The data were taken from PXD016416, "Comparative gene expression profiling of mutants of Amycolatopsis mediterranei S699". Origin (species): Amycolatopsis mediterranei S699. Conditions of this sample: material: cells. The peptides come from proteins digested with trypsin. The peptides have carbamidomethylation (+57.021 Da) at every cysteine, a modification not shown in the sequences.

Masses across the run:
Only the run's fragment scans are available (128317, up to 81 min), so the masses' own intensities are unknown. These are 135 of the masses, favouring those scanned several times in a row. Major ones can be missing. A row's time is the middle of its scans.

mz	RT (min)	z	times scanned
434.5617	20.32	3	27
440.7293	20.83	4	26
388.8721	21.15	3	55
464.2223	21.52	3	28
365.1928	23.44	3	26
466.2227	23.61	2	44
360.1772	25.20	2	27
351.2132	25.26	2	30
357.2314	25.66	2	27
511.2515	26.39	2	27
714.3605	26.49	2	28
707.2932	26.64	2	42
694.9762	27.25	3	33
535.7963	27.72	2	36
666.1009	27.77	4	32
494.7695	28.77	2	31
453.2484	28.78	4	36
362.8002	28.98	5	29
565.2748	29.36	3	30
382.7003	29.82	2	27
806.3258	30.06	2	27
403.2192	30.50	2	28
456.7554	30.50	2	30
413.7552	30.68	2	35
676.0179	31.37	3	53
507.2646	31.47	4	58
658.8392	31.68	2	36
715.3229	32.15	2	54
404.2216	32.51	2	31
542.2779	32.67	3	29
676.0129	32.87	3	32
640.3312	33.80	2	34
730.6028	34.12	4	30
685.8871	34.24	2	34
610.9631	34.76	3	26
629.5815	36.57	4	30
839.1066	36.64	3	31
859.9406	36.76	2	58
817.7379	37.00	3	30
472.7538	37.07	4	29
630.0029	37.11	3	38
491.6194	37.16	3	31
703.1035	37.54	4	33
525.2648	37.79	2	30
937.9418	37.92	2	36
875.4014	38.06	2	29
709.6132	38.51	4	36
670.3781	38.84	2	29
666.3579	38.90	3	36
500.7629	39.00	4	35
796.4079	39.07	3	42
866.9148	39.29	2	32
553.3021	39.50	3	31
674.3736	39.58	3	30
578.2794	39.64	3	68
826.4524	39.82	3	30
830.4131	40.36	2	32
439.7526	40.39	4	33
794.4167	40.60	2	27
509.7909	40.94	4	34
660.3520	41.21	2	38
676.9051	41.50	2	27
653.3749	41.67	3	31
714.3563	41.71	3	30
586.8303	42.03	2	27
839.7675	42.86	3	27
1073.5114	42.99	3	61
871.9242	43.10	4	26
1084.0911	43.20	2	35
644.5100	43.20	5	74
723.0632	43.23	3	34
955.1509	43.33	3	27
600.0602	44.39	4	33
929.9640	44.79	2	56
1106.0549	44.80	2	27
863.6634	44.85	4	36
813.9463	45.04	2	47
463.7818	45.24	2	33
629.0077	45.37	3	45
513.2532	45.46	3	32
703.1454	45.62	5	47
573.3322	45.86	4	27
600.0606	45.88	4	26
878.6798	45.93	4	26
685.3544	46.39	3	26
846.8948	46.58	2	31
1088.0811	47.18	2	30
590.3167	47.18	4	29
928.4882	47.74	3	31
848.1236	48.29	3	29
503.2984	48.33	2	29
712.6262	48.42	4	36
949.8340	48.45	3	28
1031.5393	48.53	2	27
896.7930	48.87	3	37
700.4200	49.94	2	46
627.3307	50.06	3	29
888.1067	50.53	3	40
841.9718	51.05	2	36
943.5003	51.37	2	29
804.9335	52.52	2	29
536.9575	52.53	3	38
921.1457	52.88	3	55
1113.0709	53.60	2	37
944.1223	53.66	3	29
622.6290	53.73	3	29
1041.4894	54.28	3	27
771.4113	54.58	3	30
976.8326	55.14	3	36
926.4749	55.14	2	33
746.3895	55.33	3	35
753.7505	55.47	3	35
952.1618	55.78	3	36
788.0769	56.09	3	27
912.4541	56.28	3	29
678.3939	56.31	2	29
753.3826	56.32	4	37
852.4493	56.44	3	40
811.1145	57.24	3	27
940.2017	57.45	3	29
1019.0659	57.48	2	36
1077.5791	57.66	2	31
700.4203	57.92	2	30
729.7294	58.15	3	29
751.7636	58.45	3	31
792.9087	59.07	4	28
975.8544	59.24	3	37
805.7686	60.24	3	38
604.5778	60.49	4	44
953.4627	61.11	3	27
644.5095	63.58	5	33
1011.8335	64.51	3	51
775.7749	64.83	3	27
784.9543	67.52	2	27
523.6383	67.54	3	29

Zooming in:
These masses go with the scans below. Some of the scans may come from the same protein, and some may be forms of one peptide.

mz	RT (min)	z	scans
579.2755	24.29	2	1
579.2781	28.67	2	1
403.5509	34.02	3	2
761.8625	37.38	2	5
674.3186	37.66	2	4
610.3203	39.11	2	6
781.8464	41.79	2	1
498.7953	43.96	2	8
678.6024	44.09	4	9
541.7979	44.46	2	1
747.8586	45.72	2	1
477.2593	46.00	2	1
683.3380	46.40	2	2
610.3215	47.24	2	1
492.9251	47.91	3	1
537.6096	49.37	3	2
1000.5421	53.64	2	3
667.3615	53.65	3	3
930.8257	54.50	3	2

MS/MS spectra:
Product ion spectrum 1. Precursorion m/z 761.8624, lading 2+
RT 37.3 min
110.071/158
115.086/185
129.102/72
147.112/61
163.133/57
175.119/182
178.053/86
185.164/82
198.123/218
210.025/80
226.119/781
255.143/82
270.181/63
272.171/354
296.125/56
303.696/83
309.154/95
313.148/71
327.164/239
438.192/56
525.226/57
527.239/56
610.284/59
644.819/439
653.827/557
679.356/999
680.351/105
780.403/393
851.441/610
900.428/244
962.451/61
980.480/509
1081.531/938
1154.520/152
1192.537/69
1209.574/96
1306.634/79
Fragment assignments: 175.119 = y_1 +R, 272.171 = y_2 +P, 679.356 = y_5 +PFY, 780.403 = y_6 +T, 851.441 = y_7 +A, 980.480 = y_8 +E, 1081.531 = y_9 +T, 1306.634 = y_11 +PQ, 653.827 = y_11^2, 255.143 = y_2-17, 644.819 = y_11-18^2, 296.125 = b_3-18, 525.226 = b_5-18, 198.123 = internal PQ-28, 226.119 = internal PQ, 309.154 = internal PQT-18, 313.148 = internal SPQ, 327.164 = internal PQT
Candidates:
1) ESPQTEATPFYPR | 99%
Protein: GDP-mannose 4,6-dehydratase (gmd, A0A9R0NQ73)

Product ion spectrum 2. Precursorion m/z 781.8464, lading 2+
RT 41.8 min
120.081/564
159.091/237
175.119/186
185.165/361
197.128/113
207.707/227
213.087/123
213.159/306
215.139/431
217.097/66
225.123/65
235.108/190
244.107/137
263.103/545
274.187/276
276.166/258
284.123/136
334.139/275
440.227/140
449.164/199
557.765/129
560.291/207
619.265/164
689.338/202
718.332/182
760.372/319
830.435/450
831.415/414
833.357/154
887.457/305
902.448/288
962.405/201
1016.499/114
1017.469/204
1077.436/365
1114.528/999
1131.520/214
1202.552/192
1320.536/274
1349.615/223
Fragment assignments: 175.119 = y_1 +R, 560.291 = y_4 +AWQ, 689.338 = y_5 +E, 760.372 = y_6 +A, 831.415 = y_7 +A, 902.448 = y_8 +A, 1017.469 = y_9 +D, 1114.528 = y_10 +P, 557.765 = y_10^2, 263.103 = b_2 +FD, 334.139 = b_3 +A, 449.164 = b_4 +D, 235.108 = a_2, 213.087 = internal DP, 284.123 = internal ADP, 120.081 = imm(F), 159.091 = imm(W)
Candidates:
1) FDADPDAAAEAWQR | 99%
Protein: Carboxymethylenebutenolidase (RAM_01380, A0A9R0U5Q5)

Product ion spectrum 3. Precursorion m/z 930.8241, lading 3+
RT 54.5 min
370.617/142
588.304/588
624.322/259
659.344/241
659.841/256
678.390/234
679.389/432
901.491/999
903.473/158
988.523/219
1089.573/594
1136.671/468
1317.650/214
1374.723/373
Fragment assignments: 901.491 = y_9, 988.523 = y_10 +S, 1089.573 = y_11 +T, 1374.723 = y_14 +GDL, 678.390 = b_6, 588.304 = b_11^2, 659.344 = b_13^2 +AA, 659.841 = b_13^2 M+1
Candidates:
1) RPDVPLPDGVEAAVGDLTSPGSLTDALK | 90%
Protein: Nucleotide-diphosphate-sugar epimerase/NmrA family protein (RAM_10215, A0A9R0NTT0)

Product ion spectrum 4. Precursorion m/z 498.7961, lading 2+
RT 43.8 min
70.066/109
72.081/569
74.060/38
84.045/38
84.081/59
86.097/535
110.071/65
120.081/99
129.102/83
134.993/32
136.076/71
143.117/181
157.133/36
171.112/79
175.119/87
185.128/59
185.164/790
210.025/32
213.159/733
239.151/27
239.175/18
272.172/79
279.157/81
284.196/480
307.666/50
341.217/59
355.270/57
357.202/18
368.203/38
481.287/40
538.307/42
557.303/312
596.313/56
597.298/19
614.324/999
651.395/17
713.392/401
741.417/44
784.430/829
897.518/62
Fragment assignments: 175.119 = y_1 +R, 272.172 = y_2 +P, 614.324 = y_5 +NLD, 307.666 = y_5^2, 784.430 = y_7 +LG, 213.159 = b_2 +LV, 596.313 = y_5-18, 597.298 = y_5-17, 185.164 = a_2, 143.117 = internal LG-28, 171.112 = internal LG, 70.066 = imm(P), 72.081 = imm(V), 86.097 = imm(L/I)
Candidates:
1) LVLGNLDPR | 85%
Protein: GDP-mannose 4,6-dehydratase (gmd, A0A9R0NQ73)

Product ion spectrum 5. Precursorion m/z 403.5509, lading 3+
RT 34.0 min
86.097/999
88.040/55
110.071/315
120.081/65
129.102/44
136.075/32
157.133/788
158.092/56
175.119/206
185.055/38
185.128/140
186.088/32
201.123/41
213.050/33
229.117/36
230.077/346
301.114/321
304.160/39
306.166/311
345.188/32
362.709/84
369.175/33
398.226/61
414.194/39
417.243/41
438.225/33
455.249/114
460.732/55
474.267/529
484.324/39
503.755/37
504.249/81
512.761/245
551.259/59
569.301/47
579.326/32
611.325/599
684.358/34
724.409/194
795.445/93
Fragment assignments: 175.119 = y_1 +R, 304.160 = y_2 +E, 417.243 = y_3 +I, 474.267 = y_4 +G, 611.325 = y_5 +H, 306.166 = y_5^2, 724.409 = y_6 +L, 362.709 = y_6^2, 795.445 = y_7 +A, 398.226 = y_7^2, 455.249 = y_8^2 +N, 512.761 = y_9^2 +D, 569.301 = y_10^2 +L, 185.128 = b_2 +AL, 414.194 = b_4 +DN, 158.092 = y_1-17, 503.755 = y_9-18^2, 504.249 = y_9-17^2, 157.133 = a_2, 186.088 = internal NA, 201.123 = internal LD-28, 229.117 = internal LD, 230.077 = internal DN, 301.114 = internal DNA, 86.097 = imm(L/I), 88.040 = imm(D), 110.071 = imm(H)
Candidates:
1) ALDNALHGIER | 99%
Protein: Pyridoxine/pyridoxamine 5'-phosphate oxidase (pdxH, A0A9R0P6F0)

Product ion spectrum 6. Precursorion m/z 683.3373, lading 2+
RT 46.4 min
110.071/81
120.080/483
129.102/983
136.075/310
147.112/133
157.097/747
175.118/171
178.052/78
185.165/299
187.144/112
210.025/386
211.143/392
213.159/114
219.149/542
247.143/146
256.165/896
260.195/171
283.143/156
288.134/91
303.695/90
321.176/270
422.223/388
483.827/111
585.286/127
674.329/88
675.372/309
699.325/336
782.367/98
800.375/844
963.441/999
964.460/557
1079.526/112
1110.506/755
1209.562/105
Fragment assignments: 147.112 = y_1 +K, 321.176 = y_3 +SS, 422.223 = y_4 +T, 585.286 = y_5 +Y, 699.325 = y_6 +N, 800.375 = y_7 +T, 963.441 = y_8 +Y, 1110.506 = y_9 +F, 157.097 = b_2 +GV, 256.165 = b_3 +V, 782.367 = y_7-18, 129.102 = a_2, 674.329 = precursor-18^2, 219.149 = internal VF-28, 247.143 = internal VF, 120.080 = imm(F), 136.075 = imm(Y)
Candidates:
1) GVVFYTNYTSSK | 99%
Protein: Pyridoxine/pyridoxamine 5'-phosphate oxidase (pdxH, A0A9R0P6F0)

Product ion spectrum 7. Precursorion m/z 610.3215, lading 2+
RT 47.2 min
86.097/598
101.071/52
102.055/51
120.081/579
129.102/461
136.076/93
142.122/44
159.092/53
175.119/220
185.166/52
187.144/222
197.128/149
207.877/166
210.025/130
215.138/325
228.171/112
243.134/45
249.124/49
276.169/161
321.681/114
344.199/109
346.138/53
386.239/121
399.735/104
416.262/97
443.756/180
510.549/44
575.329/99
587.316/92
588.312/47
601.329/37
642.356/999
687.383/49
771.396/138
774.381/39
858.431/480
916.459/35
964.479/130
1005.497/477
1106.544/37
Fragment assignments: 175.119 = y_1 +R, 416.262 = y_4 +GAL, 642.356 = y_6 +PE, 321.681 = y_6^2, 771.396 = y_7 +E, 858.431 = y_8 +S, 1005.497 = y_9 +F, 1106.544 = y_10 +T, 215.138 = b_2 +LT, 197.128 = b_2-18, 344.199 = b_3-18, 187.144 = a_2, 249.124 = internal TF, 86.097 = imm(L/I), 102.055 = imm(E), 120.081 = imm(F)
Candidates:
1) LTFSEPEGALR | 99%
Protein: Carboxymethylenebutenolidase (RAM_01380, A0A9R0U5Q5)

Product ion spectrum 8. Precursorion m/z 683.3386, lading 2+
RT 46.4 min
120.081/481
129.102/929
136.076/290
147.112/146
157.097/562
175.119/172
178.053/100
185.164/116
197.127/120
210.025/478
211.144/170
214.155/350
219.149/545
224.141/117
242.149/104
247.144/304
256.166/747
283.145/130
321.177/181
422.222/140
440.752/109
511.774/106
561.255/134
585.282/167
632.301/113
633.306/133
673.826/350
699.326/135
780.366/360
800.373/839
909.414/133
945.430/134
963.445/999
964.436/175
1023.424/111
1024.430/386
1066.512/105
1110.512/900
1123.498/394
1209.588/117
Same precursor as scan 6 and at about the same time. Recurring here: that scan's y_1, y_3, y_4, y_5, y_6, y_7, y_8 and y_9.
Fragment assignments: 147.112 = y_1 +K, 321.177 = y_3 +SS, 422.222 = y_4 +T, 585.282 = y_5 +Y, 699.326 = y_6 +N, 800.373 = y_7 +T, 963.445 = y_8 +Y, 1110.512 = y_9 +F, 1209.588 = y_10 +V, 157.097 = b_2 +GV, 256.166 = b_3 +V, 945.430 = y_8-18, 129.102 = a_2, 219.149 = internal VF-28, 247.144 = internal VF, 120.081 = imm(F), 136.076 = imm(Y)
Candidates:
1) GVVFYTNYTSSK | 99%
Protein: Pyridoxine/pyridoxamine 5'-phosphate oxidase (pdxH, A0A9R0P6F0)

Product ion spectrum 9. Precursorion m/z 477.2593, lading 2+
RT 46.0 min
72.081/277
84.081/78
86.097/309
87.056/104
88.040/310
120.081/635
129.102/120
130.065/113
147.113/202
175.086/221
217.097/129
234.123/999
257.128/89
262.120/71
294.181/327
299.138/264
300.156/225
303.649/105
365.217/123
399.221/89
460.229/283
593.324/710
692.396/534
Fragment assignments: 147.113 = y_1 +K, 294.181 = y_2 +F, 365.217 = y_3 +A, 593.324 = y_5 +DL, 692.396 = y_6 +V, 262.120 = b_2 +NF, 129.102 = y_1-18, 87.056 = a_1, 234.123 = a_2, 300.156 = internal DLA, 399.221 = internal VDLA, 72.081 = imm(V), 84.081 = imm(K-17), 86.097 = imm(L/I), 88.040 = imm(D), 120.081 = imm(F)
Candidates:
1) NFVDLAFK | 99%
Protein: GDP-mannose 4,6-dehydratase (gmd, A0A9R0NQ73)

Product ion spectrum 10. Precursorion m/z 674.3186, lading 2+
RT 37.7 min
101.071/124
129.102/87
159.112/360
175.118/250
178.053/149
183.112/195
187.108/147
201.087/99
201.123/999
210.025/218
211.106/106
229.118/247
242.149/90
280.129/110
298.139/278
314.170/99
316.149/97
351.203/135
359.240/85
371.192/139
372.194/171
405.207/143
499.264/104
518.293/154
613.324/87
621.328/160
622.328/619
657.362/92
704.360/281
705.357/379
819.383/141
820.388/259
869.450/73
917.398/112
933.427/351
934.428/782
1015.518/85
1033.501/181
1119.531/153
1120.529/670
Fragment assignments: no assignments
Candidates: unassigned

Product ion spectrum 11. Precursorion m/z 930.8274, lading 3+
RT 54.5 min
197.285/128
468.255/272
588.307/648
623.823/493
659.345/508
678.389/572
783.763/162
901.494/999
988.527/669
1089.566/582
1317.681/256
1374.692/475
Same precursor as scan 3 and at about the same time. The peaks in common include scan 3's b_6, b_11^2, b_13^2, y_9, y_10 and y_11.
Fragment assignments: 901.494 = y_9, 988.527 = y_10 +S, 1089.566 = y_11 +T, 1374.692 = y_14 +GDL, 468.255 = b_4, 678.389 = b_6 +PL, 588.307 = b_11^2, 623.823 = b_12^2 +A, 1317.681 = b_13 +A, 659.345 = b_13^2
Candidates:
1) RPDVPLPDGVEAAVGDLTSPGSLTDALK | 90%
Protein: Nucleotide-diphosphate-sugar epimerase/NmrA family protein (RAM_10215, A0A9R0NTT0)

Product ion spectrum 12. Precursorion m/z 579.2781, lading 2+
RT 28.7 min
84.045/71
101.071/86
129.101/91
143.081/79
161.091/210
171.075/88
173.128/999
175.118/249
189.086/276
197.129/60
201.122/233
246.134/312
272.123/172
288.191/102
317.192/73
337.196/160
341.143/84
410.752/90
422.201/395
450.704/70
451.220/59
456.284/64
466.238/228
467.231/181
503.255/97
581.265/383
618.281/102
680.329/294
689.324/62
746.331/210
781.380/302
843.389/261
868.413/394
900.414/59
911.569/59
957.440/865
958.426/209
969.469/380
Fragment assignments: 175.118 = y_1 +R, 466.238 = y_3 +YQ, 581.265 = y_4 +D, 680.329 = y_5 +V, 781.380 = y_6 +T, 868.413 = y_7 +S, 189.086 = b_2 +TS, 171.075 = b_2-18, 272.123 = b_3-18, 161.091 = a_2, 84.045 = imm(Q-17), 101.071 = imm(Q)
Candidates:
1) TSTSTVDYQR | 99%
Protein: Carboxymethylenebutenolidase (RAM_01380, A0A9R0U5Q5)

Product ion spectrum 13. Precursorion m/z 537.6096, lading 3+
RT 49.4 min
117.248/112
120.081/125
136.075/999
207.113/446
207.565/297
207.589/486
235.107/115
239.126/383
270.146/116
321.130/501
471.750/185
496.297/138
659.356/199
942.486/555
Fragment assignments: 496.297 = y_4, 659.356 = y_5 +Y, 942.486 = y_7 +PW, 471.750 = y_7^2, 235.107 = b_2 +YA, 207.113 = a_2, 120.081 = imm(F), 136.075 = imm(Y)
Candidates:
1) YASVTFPWYALHR | 90%
Protein: Pyridoxine/pyridoxamine 5'-phosphate oxidase (pdxH, A0A9R0P6F0)

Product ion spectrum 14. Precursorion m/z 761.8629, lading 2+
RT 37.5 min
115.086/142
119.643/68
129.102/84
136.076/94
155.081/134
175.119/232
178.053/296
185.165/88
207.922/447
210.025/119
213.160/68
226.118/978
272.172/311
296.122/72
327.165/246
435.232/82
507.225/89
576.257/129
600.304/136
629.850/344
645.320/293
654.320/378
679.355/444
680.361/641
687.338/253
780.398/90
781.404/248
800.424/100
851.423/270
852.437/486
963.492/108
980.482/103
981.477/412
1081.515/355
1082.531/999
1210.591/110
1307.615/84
The same precursor as scan 1 and at about the same time. The peaks in common include scan 1's y_1, y_2, y_5, y_6, y_8 and y_9.
Fragment assignments: 175.119 = y_1 +R, 272.172 = y_2 +P, 435.232 = y_3 +Y, 679.355 = y_5 +PF, 780.398 = y_6 +T, 980.482 = y_8 +EA, 1081.515 = y_9 +T, 296.122 = b_3-18, 327.165 = internal PQT, 136.076 = imm(Y)
Candidates:
1) ESPQTEATPFYPR | 99%
Protein: GDP-mannose 4,6-dehydratase (gmd, A0A9R0NQ73)

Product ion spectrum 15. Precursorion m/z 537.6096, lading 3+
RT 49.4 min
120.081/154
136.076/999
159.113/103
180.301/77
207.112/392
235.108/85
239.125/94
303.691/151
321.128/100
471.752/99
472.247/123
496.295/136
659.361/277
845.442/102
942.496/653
The same precursor as scan 13 and at about the same time. Shared peaks include that scan's b_2, y_4, y_5, y_7 and y_7^2.
Fragment assignments: 496.295 = y_4, 659.361 = y_5 +Y, 845.442 = y_6 +W, 942.496 = y_7 +P, 471.752 = y_7^2, 235.108 = b_2 +YA, 207.112 = a_2, 120.081 = imm(F), 136.076 = imm(Y)
Candidates:
1) YASVTFPWYALHR | 90%
Protein: Pyridoxine/pyridoxamine 5'-phosphate oxidase (pdxH, A0A9R0P6F0)

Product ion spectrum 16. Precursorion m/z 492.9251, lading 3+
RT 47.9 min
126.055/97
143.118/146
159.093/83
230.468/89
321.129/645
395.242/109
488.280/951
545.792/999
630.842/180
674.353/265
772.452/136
Fragment assignments: 395.242 = y_6^2, 488.280 = y_7^2 +W, 545.792 = y_8^2 +D, 630.842 = y_10^2 +GL, 674.353 = y_11^2 +S, 772.452 = y_6-17, 159.093 = imm(W)
Candidates:
1) ESGLDWTFLRPR | 90%
Protein: Nucleotide-diphosphate-sugar epimerase/NmrA family protein (RAM_10215, A0A9R0NTT0)

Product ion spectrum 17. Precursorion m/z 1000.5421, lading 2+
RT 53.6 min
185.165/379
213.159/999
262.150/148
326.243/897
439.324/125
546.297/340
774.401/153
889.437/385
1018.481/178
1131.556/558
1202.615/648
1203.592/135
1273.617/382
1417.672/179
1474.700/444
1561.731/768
Fragment assignments: 262.150 = y_2 +SR, 546.297 = y_5 +NAV, 774.401 = y_7 +LD, 889.437 = y_8 +D, 1018.481 = y_9 +E, 1131.556 = y_10 +L, 1202.615 = y_11 +A, 1273.617 = y_12 +A, 1417.672 = y_14 +GS, 1474.700 = y_15 +G, 1561.731 = y_16 +S, 213.159 = b_2 +IV, 326.243 = b_3 +L, 439.324 = b_4 +L, 185.165 = a_2
Candidates:
1) IVLLSGGSAALEDLDNAVSR | 99%
Protein: Nucleotide-diphosphate-sugar epimerase/NmrA family protein (RAM_10215, A0A9R0NTT0)

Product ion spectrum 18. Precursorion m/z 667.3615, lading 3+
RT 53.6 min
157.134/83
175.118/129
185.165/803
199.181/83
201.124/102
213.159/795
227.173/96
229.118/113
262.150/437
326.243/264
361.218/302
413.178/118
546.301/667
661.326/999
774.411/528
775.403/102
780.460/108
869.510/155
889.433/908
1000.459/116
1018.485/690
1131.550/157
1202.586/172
The same neutral mass as scan 17, in a different charge state and at about the same time. Shared peaks include scan 17's b_2, b_3, y_2, y_5, y_7, y_8, y_9 and y_10.
Fragment assignments: 175.118 = y_1 +R, 262.150 = y_2 +S, 361.218 = y_3 +V, 546.301 = y_5 +NA, 661.326 = y_6 +D, 774.411 = y_7 +L, 889.433 = y_8 +D, 1018.485 = y_9 +E, 1131.550 = y_10 +L, 1202.586 = y_11 +A, 213.159 = b_2 +IV, 326.243 = b_3 +L, 869.510 = b_10, 1000.459 = y_9-18, 780.460 = b_9-18, 185.165 = a_2, 199.181 = internal LL-28, 201.124 = internal LS, 227.173 = internal LL, 229.118 = internal DL
Candidates:
1) IVLLSGGSAALEDLDNAVSR | 99%
Protein: Nucleotide-diphosphate-sugar epimerase/NmrA family protein (RAM_10215, A0A9R0NTT0)

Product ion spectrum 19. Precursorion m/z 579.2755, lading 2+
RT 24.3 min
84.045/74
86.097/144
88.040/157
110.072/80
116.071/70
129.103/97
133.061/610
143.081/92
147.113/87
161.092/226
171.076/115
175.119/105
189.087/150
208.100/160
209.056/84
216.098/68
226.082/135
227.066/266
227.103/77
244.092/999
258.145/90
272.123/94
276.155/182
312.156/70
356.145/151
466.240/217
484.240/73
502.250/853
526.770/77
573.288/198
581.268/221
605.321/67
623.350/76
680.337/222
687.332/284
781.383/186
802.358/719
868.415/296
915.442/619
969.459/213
The same precursor as scan 12, but 4 min earlier. Shared peaks include that scan's b_2, y_1, y_3, y_4, y_5, y_6 and y_7.
Fragment assignments: 175.119 = y_1 +R, 466.240 = y_3 +YQ, 581.268 = y_4 +D, 680.337 = y_5 +V, 781.383 = y_6 +T, 868.415 = y_7 +S, 969.459 = y_8 +T, 189.087 = b_2 +TS, 171.076 = b_2-18, 272.123 = b_3-18, 161.092 = a_2, 84.045 = imm(Q-17), 88.040 = imm(D)
Candidates:
1) TSTSTVDYQR | 99%
Protein: Carboxymethylenebutenolidase (RAM_01380, A0A9R0U5Q5)

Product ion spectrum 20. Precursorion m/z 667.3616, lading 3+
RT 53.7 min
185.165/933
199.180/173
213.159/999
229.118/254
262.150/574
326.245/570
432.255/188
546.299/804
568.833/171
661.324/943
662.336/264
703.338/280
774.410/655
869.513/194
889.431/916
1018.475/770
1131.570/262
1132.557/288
Same precursor as scan 18 and at about the same time. The peaks in common include scan 18's b_10, y_2, y_5, y_6, y_7, y_8, y_9 and y_10.
Fragment assignments: 262.150 = y_2 +SR, 432.255 = y_4 +AV, 546.299 = y_5 +N, 661.324 = y_6 +D, 774.410 = y_7 +L, 889.431 = y_8 +D, 1018.475 = y_9 +E, 1131.570 = y_10 +L, 213.159 = b_2 +IV, 326.245 = b_3 +L, 869.513 = b_10, 185.165 = a_2, 229.118 = internal DL
Candidates:
1) IVLLSGGSAALEDLDNAVSR | 99%
Protein: Nucleotide-diphosphate-sugar epimerase/NmrA family protein (RAM_10215, A0A9R0NTT0)

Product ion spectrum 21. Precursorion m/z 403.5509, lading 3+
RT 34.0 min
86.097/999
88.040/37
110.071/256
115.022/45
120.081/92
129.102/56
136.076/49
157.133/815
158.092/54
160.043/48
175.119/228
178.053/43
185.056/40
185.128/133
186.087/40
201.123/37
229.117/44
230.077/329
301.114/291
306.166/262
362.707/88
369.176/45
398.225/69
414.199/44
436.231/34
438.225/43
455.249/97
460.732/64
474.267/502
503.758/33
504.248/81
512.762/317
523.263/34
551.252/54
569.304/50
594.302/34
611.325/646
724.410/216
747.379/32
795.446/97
The same precursor as scan 5 and at about the same time. The peaks in common include that scan's y_5^2, y_6, y_6^2, y_7, y_7^2, y_8^2, y_9^2 and y_10^2.
Fragment assignments: 175.119 = y_1 +R, 474.267 = y_4 +GIE, 611.325 = y_5 +H, 306.166 = y_5^2, 724.410 = y_6 +L, 362.707 = y_6^2, 795.446 = y_7 +A, 398.225 = y_7^2, 455.249 = y_8^2 +N, 512.762 = y_9^2 +D, 569.304 = y_10^2 +L, 185.128 = b_2 +AL, 414.199 = b_4 +DN, 158.092 = y_1-17, 594.302 = y_5-17, 503.758 = y_9-18^2, 504.248 = y_9-17^2, 157.133 = a_2, 186.087 = internal NA, 201.123 = internal LD-28, 229.117 = internal LD, 230.077 = internal DN, 301.114 = internal DNA, 436.231 = internal NALH, 86.097 = imm(L/I), 88.040 = imm(D), 110.071 = imm(H)
Candidates:
1) ALDNALHGIER | 99%
Protein: Pyridoxine/pyridoxamine 5'-phosphate oxidase (pdxH, A0A9R0P6F0)

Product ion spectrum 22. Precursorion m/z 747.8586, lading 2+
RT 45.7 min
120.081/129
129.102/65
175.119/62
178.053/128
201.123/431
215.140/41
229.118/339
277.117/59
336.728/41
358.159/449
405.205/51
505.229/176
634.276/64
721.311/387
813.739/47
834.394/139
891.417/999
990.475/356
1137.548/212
Fragment assignments: 175.119 = y_1 +R, 405.205 = y_3 +ET, 634.276 = y_5 +ND, 721.311 = y_6 +S, 834.394 = y_7 +L, 891.417 = y_8 +G, 990.475 = y_9 +V, 1137.548 = y_10 +F, 229.118 = b_2 +DL, 358.159 = b_3 +E, 505.229 = b_4 +F, 201.123 = a_2, 277.117 = internal EF, 120.081 = imm(F)
Candidates:
1) DLEFVGLSNDETR | 99%
Protein: Nucleotide-diphosphate-sugar epimerase/NmrA family protein (RAM_10215, A0A9R0NTT0)

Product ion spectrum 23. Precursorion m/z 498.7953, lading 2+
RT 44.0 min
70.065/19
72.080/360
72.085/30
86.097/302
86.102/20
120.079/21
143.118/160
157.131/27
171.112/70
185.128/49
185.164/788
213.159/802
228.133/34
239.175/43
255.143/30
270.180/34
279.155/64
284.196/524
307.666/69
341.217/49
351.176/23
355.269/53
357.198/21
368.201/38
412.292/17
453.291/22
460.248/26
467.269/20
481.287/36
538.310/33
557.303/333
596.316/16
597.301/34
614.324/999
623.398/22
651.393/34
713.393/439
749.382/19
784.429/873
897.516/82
The same precursor as scan 4 and at about the same time. Recurring here: that scan's b_2, y_5, y_5^2 and y_7.
Fragment assignments: 614.324 = y_5, 307.666 = y_5^2, 784.429 = y_7 +LG, 213.159 = b_2 +LV, 255.143 = y_2-17, 596.316 = y_5-18, 597.301 = y_5-17, 185.164 = a_2, 143.118 = internal LG-28, 171.112 = internal LG, 228.133 = internal NL, 270.180 = internal VLG, 70.065 = imm(P), 72.080 = imm(V), 86.097 = imm(L/I)
Candidates:
1) LVLGNLDPR | 55%
Protein: GDP-mannose 4,6-dehydratase (gmd, A0A9R0NQ73), if the peptide is right

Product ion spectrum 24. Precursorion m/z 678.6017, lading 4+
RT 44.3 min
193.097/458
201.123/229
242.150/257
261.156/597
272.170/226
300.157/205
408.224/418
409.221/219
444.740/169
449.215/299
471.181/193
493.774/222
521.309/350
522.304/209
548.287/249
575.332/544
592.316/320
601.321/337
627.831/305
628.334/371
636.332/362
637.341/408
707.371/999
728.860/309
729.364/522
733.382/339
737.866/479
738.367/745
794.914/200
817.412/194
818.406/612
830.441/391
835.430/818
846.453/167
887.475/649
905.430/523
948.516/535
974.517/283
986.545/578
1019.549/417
Fragment assignments: no assignments
Candidates: unidentified

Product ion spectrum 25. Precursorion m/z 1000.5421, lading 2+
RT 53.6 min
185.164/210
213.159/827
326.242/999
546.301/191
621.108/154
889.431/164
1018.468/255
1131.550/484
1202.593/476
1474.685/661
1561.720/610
Same precursor as scan 17 and at about the same time. Shared peaks include scan 17's b_3, y_5, y_8, y_9, y_10, y_11, y_15 and y_16.
Fragment assignments: 546.301 = y_5, 889.431 = y_8 +DLD, 1018.468 = y_9 +E, 1131.550 = y_10 +L, 1202.593 = y_11 +A, 1474.685 = y_15, 1561.720 = y_16 +S, 213.159 = b_2 +IV, 326.242 = b_3 +L, 185.164 = a_2
Candidates:
1) IVLLSGGSAALEDLDNAVSR | 90%
Protein: Nucleotide-diphosphate-sugar epimerase/NmrA family protein (RAM_10215, A0A9R0NTT0)

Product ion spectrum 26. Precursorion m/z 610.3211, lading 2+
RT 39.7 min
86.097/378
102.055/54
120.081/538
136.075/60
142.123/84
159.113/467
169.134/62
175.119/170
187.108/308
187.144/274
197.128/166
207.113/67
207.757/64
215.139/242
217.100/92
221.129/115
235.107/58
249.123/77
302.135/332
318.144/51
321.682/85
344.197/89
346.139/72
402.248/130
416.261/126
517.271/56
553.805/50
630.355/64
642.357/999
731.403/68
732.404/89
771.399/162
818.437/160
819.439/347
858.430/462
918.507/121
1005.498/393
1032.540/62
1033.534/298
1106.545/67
Same precursor as scan 7, but 8 min earlier. Shared peaks include scan 7's y_1, y_4, y_6, y_6^2, y_7, y_8, y_9 and y_10.
Fragment assignments: 175.119 = y_1 +R, 416.261 = y_4 +GAL, 642.357 = y_6 +PE, 321.682 = y_6^2, 771.399 = y_7 +E, 858.430 = y_8 +S, 1005.498 = y_9 +F, 1106.545 = y_10 +T, 215.139 = b_2 +LT, 197.128 = b_2-18, 344.197 = b_3-18, 187.144 = a_2, 207.113 = internal FS-28, 221.129 = internal TF-28, 235.107 = internal FS, 249.123 = internal TF, 86.097 = imm(L/I), 102.055 = imm(E), 120.081 = imm(F)
Candidates:
1) LTFSEPEGALR | 99%
Protein: Carboxymethylenebutenolidase (RAM_01380, A0A9R0U5Q5)
Further peaks fit a co-eluting peptide: SVDVSTLDGGLR (2+), giving 187.108 = b_2, 302.135 = b_3, 402.248 = y_4, 517.271 = y_5, 630.355 = y_6, 731.403 = y_7, 818.437 = y_8

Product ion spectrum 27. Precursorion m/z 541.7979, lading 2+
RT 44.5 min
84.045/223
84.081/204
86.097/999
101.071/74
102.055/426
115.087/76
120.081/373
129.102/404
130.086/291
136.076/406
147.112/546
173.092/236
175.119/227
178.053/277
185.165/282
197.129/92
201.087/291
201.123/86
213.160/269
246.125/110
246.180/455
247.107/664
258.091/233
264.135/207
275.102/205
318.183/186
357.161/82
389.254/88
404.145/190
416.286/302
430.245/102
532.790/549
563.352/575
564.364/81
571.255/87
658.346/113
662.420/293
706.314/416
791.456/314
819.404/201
Fragment assignments: 147.112 = y_1 +K, 246.180 = y_2 +V, 416.286 = y_4 +GL, 563.352 = y_5 +F, 662.420 = y_6 +V, 791.456 = y_7 +E, 129.102 = y_1-18, 130.086 = y_1-17, 275.102 = b_2-17, 404.145 = b_3-17, 706.314 = b_6-18, 819.404 = b_7-18, 101.071 = a_1, 264.135 = a_2, 532.790 = precursor-18^2, 185.165 = internal LV-28, 213.160 = internal LV, 84.045 = imm(E-18), 84.081 = imm(K-17), 86.097 = imm(L/I), 102.055 = imm(E), 120.081 = imm(F), 136.076 = imm(Y)
Candidates:
1) QYEVFGLVK | 99%
Protein: GDP-mannose 4,6-dehydratase (gmd, A0A9R0NQ73)

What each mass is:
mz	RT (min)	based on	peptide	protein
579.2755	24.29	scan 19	TSTSTVDYQR	Carboxymethylenebutenolidase (A0A9R0U5Q5)
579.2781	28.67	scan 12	TSTSTVDYQR	Carboxymethylenebutenolidase (A0A9R0U5Q5)
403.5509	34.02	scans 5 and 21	ALDNALHGIER	pdxH
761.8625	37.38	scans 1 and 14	ESPQTEATPFYPR	gmd
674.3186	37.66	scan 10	unknown	-
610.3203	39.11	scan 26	LTFSEPEGALR	Carboxymethylenebutenolidase (A0A9R0U5Q5)
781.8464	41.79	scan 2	FDADPDAAAEAWQR	Carboxymethylenebutenolidase (A0A9R0U5Q5)
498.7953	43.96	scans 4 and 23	LVLGNLDPR	gmd
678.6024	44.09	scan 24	unknown	-
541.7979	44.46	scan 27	QYEVFGLVK	gmd
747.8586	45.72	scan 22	DLEFVGLSNDETR	Nucleotide-diphosphate-sugar epimerase/NmrA family protein (A0A9R0NTT0)
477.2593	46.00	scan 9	NFVDLAFK	gmd
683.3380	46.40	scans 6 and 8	GVVFYTNYTSSK	pdxH
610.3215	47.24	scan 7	LTFSEPEGALR	Carboxymethylenebutenolidase (A0A9R0U5Q5)
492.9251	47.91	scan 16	ESGLDWTFLRPR	Nucleotide-diphosphate-sugar epimerase/NmrA family protein (A0A9R0NTT0)
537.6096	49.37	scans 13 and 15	YASVTFPWYALHR	pdxH
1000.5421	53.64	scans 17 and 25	IVLLSGGSAALEDLDNAVSR	Nucleotide-diphosphate-sugar epimerase/NmrA family protein (A0A9R0NTT0)
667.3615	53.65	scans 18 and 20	IVLLSGGSAALEDLDNAVSR	Nucleotide-diphosphate-sugar epimerase/NmrA family protein (A0A9R0NTT0)
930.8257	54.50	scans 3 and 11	RPDVPLPDGVEAAVGDLTSPGSLTDALK	Nucleotide-diphosphate-sugar epimerase/NmrA family protein (A0A9R0NTT0)

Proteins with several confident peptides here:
- Scans 1, 4, 9, 14 and 27: 4 peptides of GDP-mannose 4,6-dehydratase (gmd, A0A9R0NQ73). These scans cover residues 21-29, 132-144, 206-214 and 251-258 of its 327 residues. Scan 23 may belong here too.
- Scans 2, 7, 12, 19 and 26: 3 peptides of Carboxymethylenebutenolidase (RAM_01380, A0A9R0U5Q5). These scans cover residues 2-11, 19-29 and 186-199 of its 209 residues.
- Scans 3, 11, 16, 17, 18, 20, 22 and 25: 4 peptides of Nucleotide-diphosphate-sugar epimerase/NmrA family protein (RAM_10215, A0A9R0NTT0). These scans cover residues 32-59, 85-104, 115-126 and 203-215 of its 271 residues.
- Scans 5, 6, 8, 13, 15 and 21: 3 peptides of Pyridoxine/pyridoxamine 5'-phosphate oxidase (pdxH, A0A9R0P6F0). These scans cover residues 84-95, 104-116 and 161-171 of its 225 residues.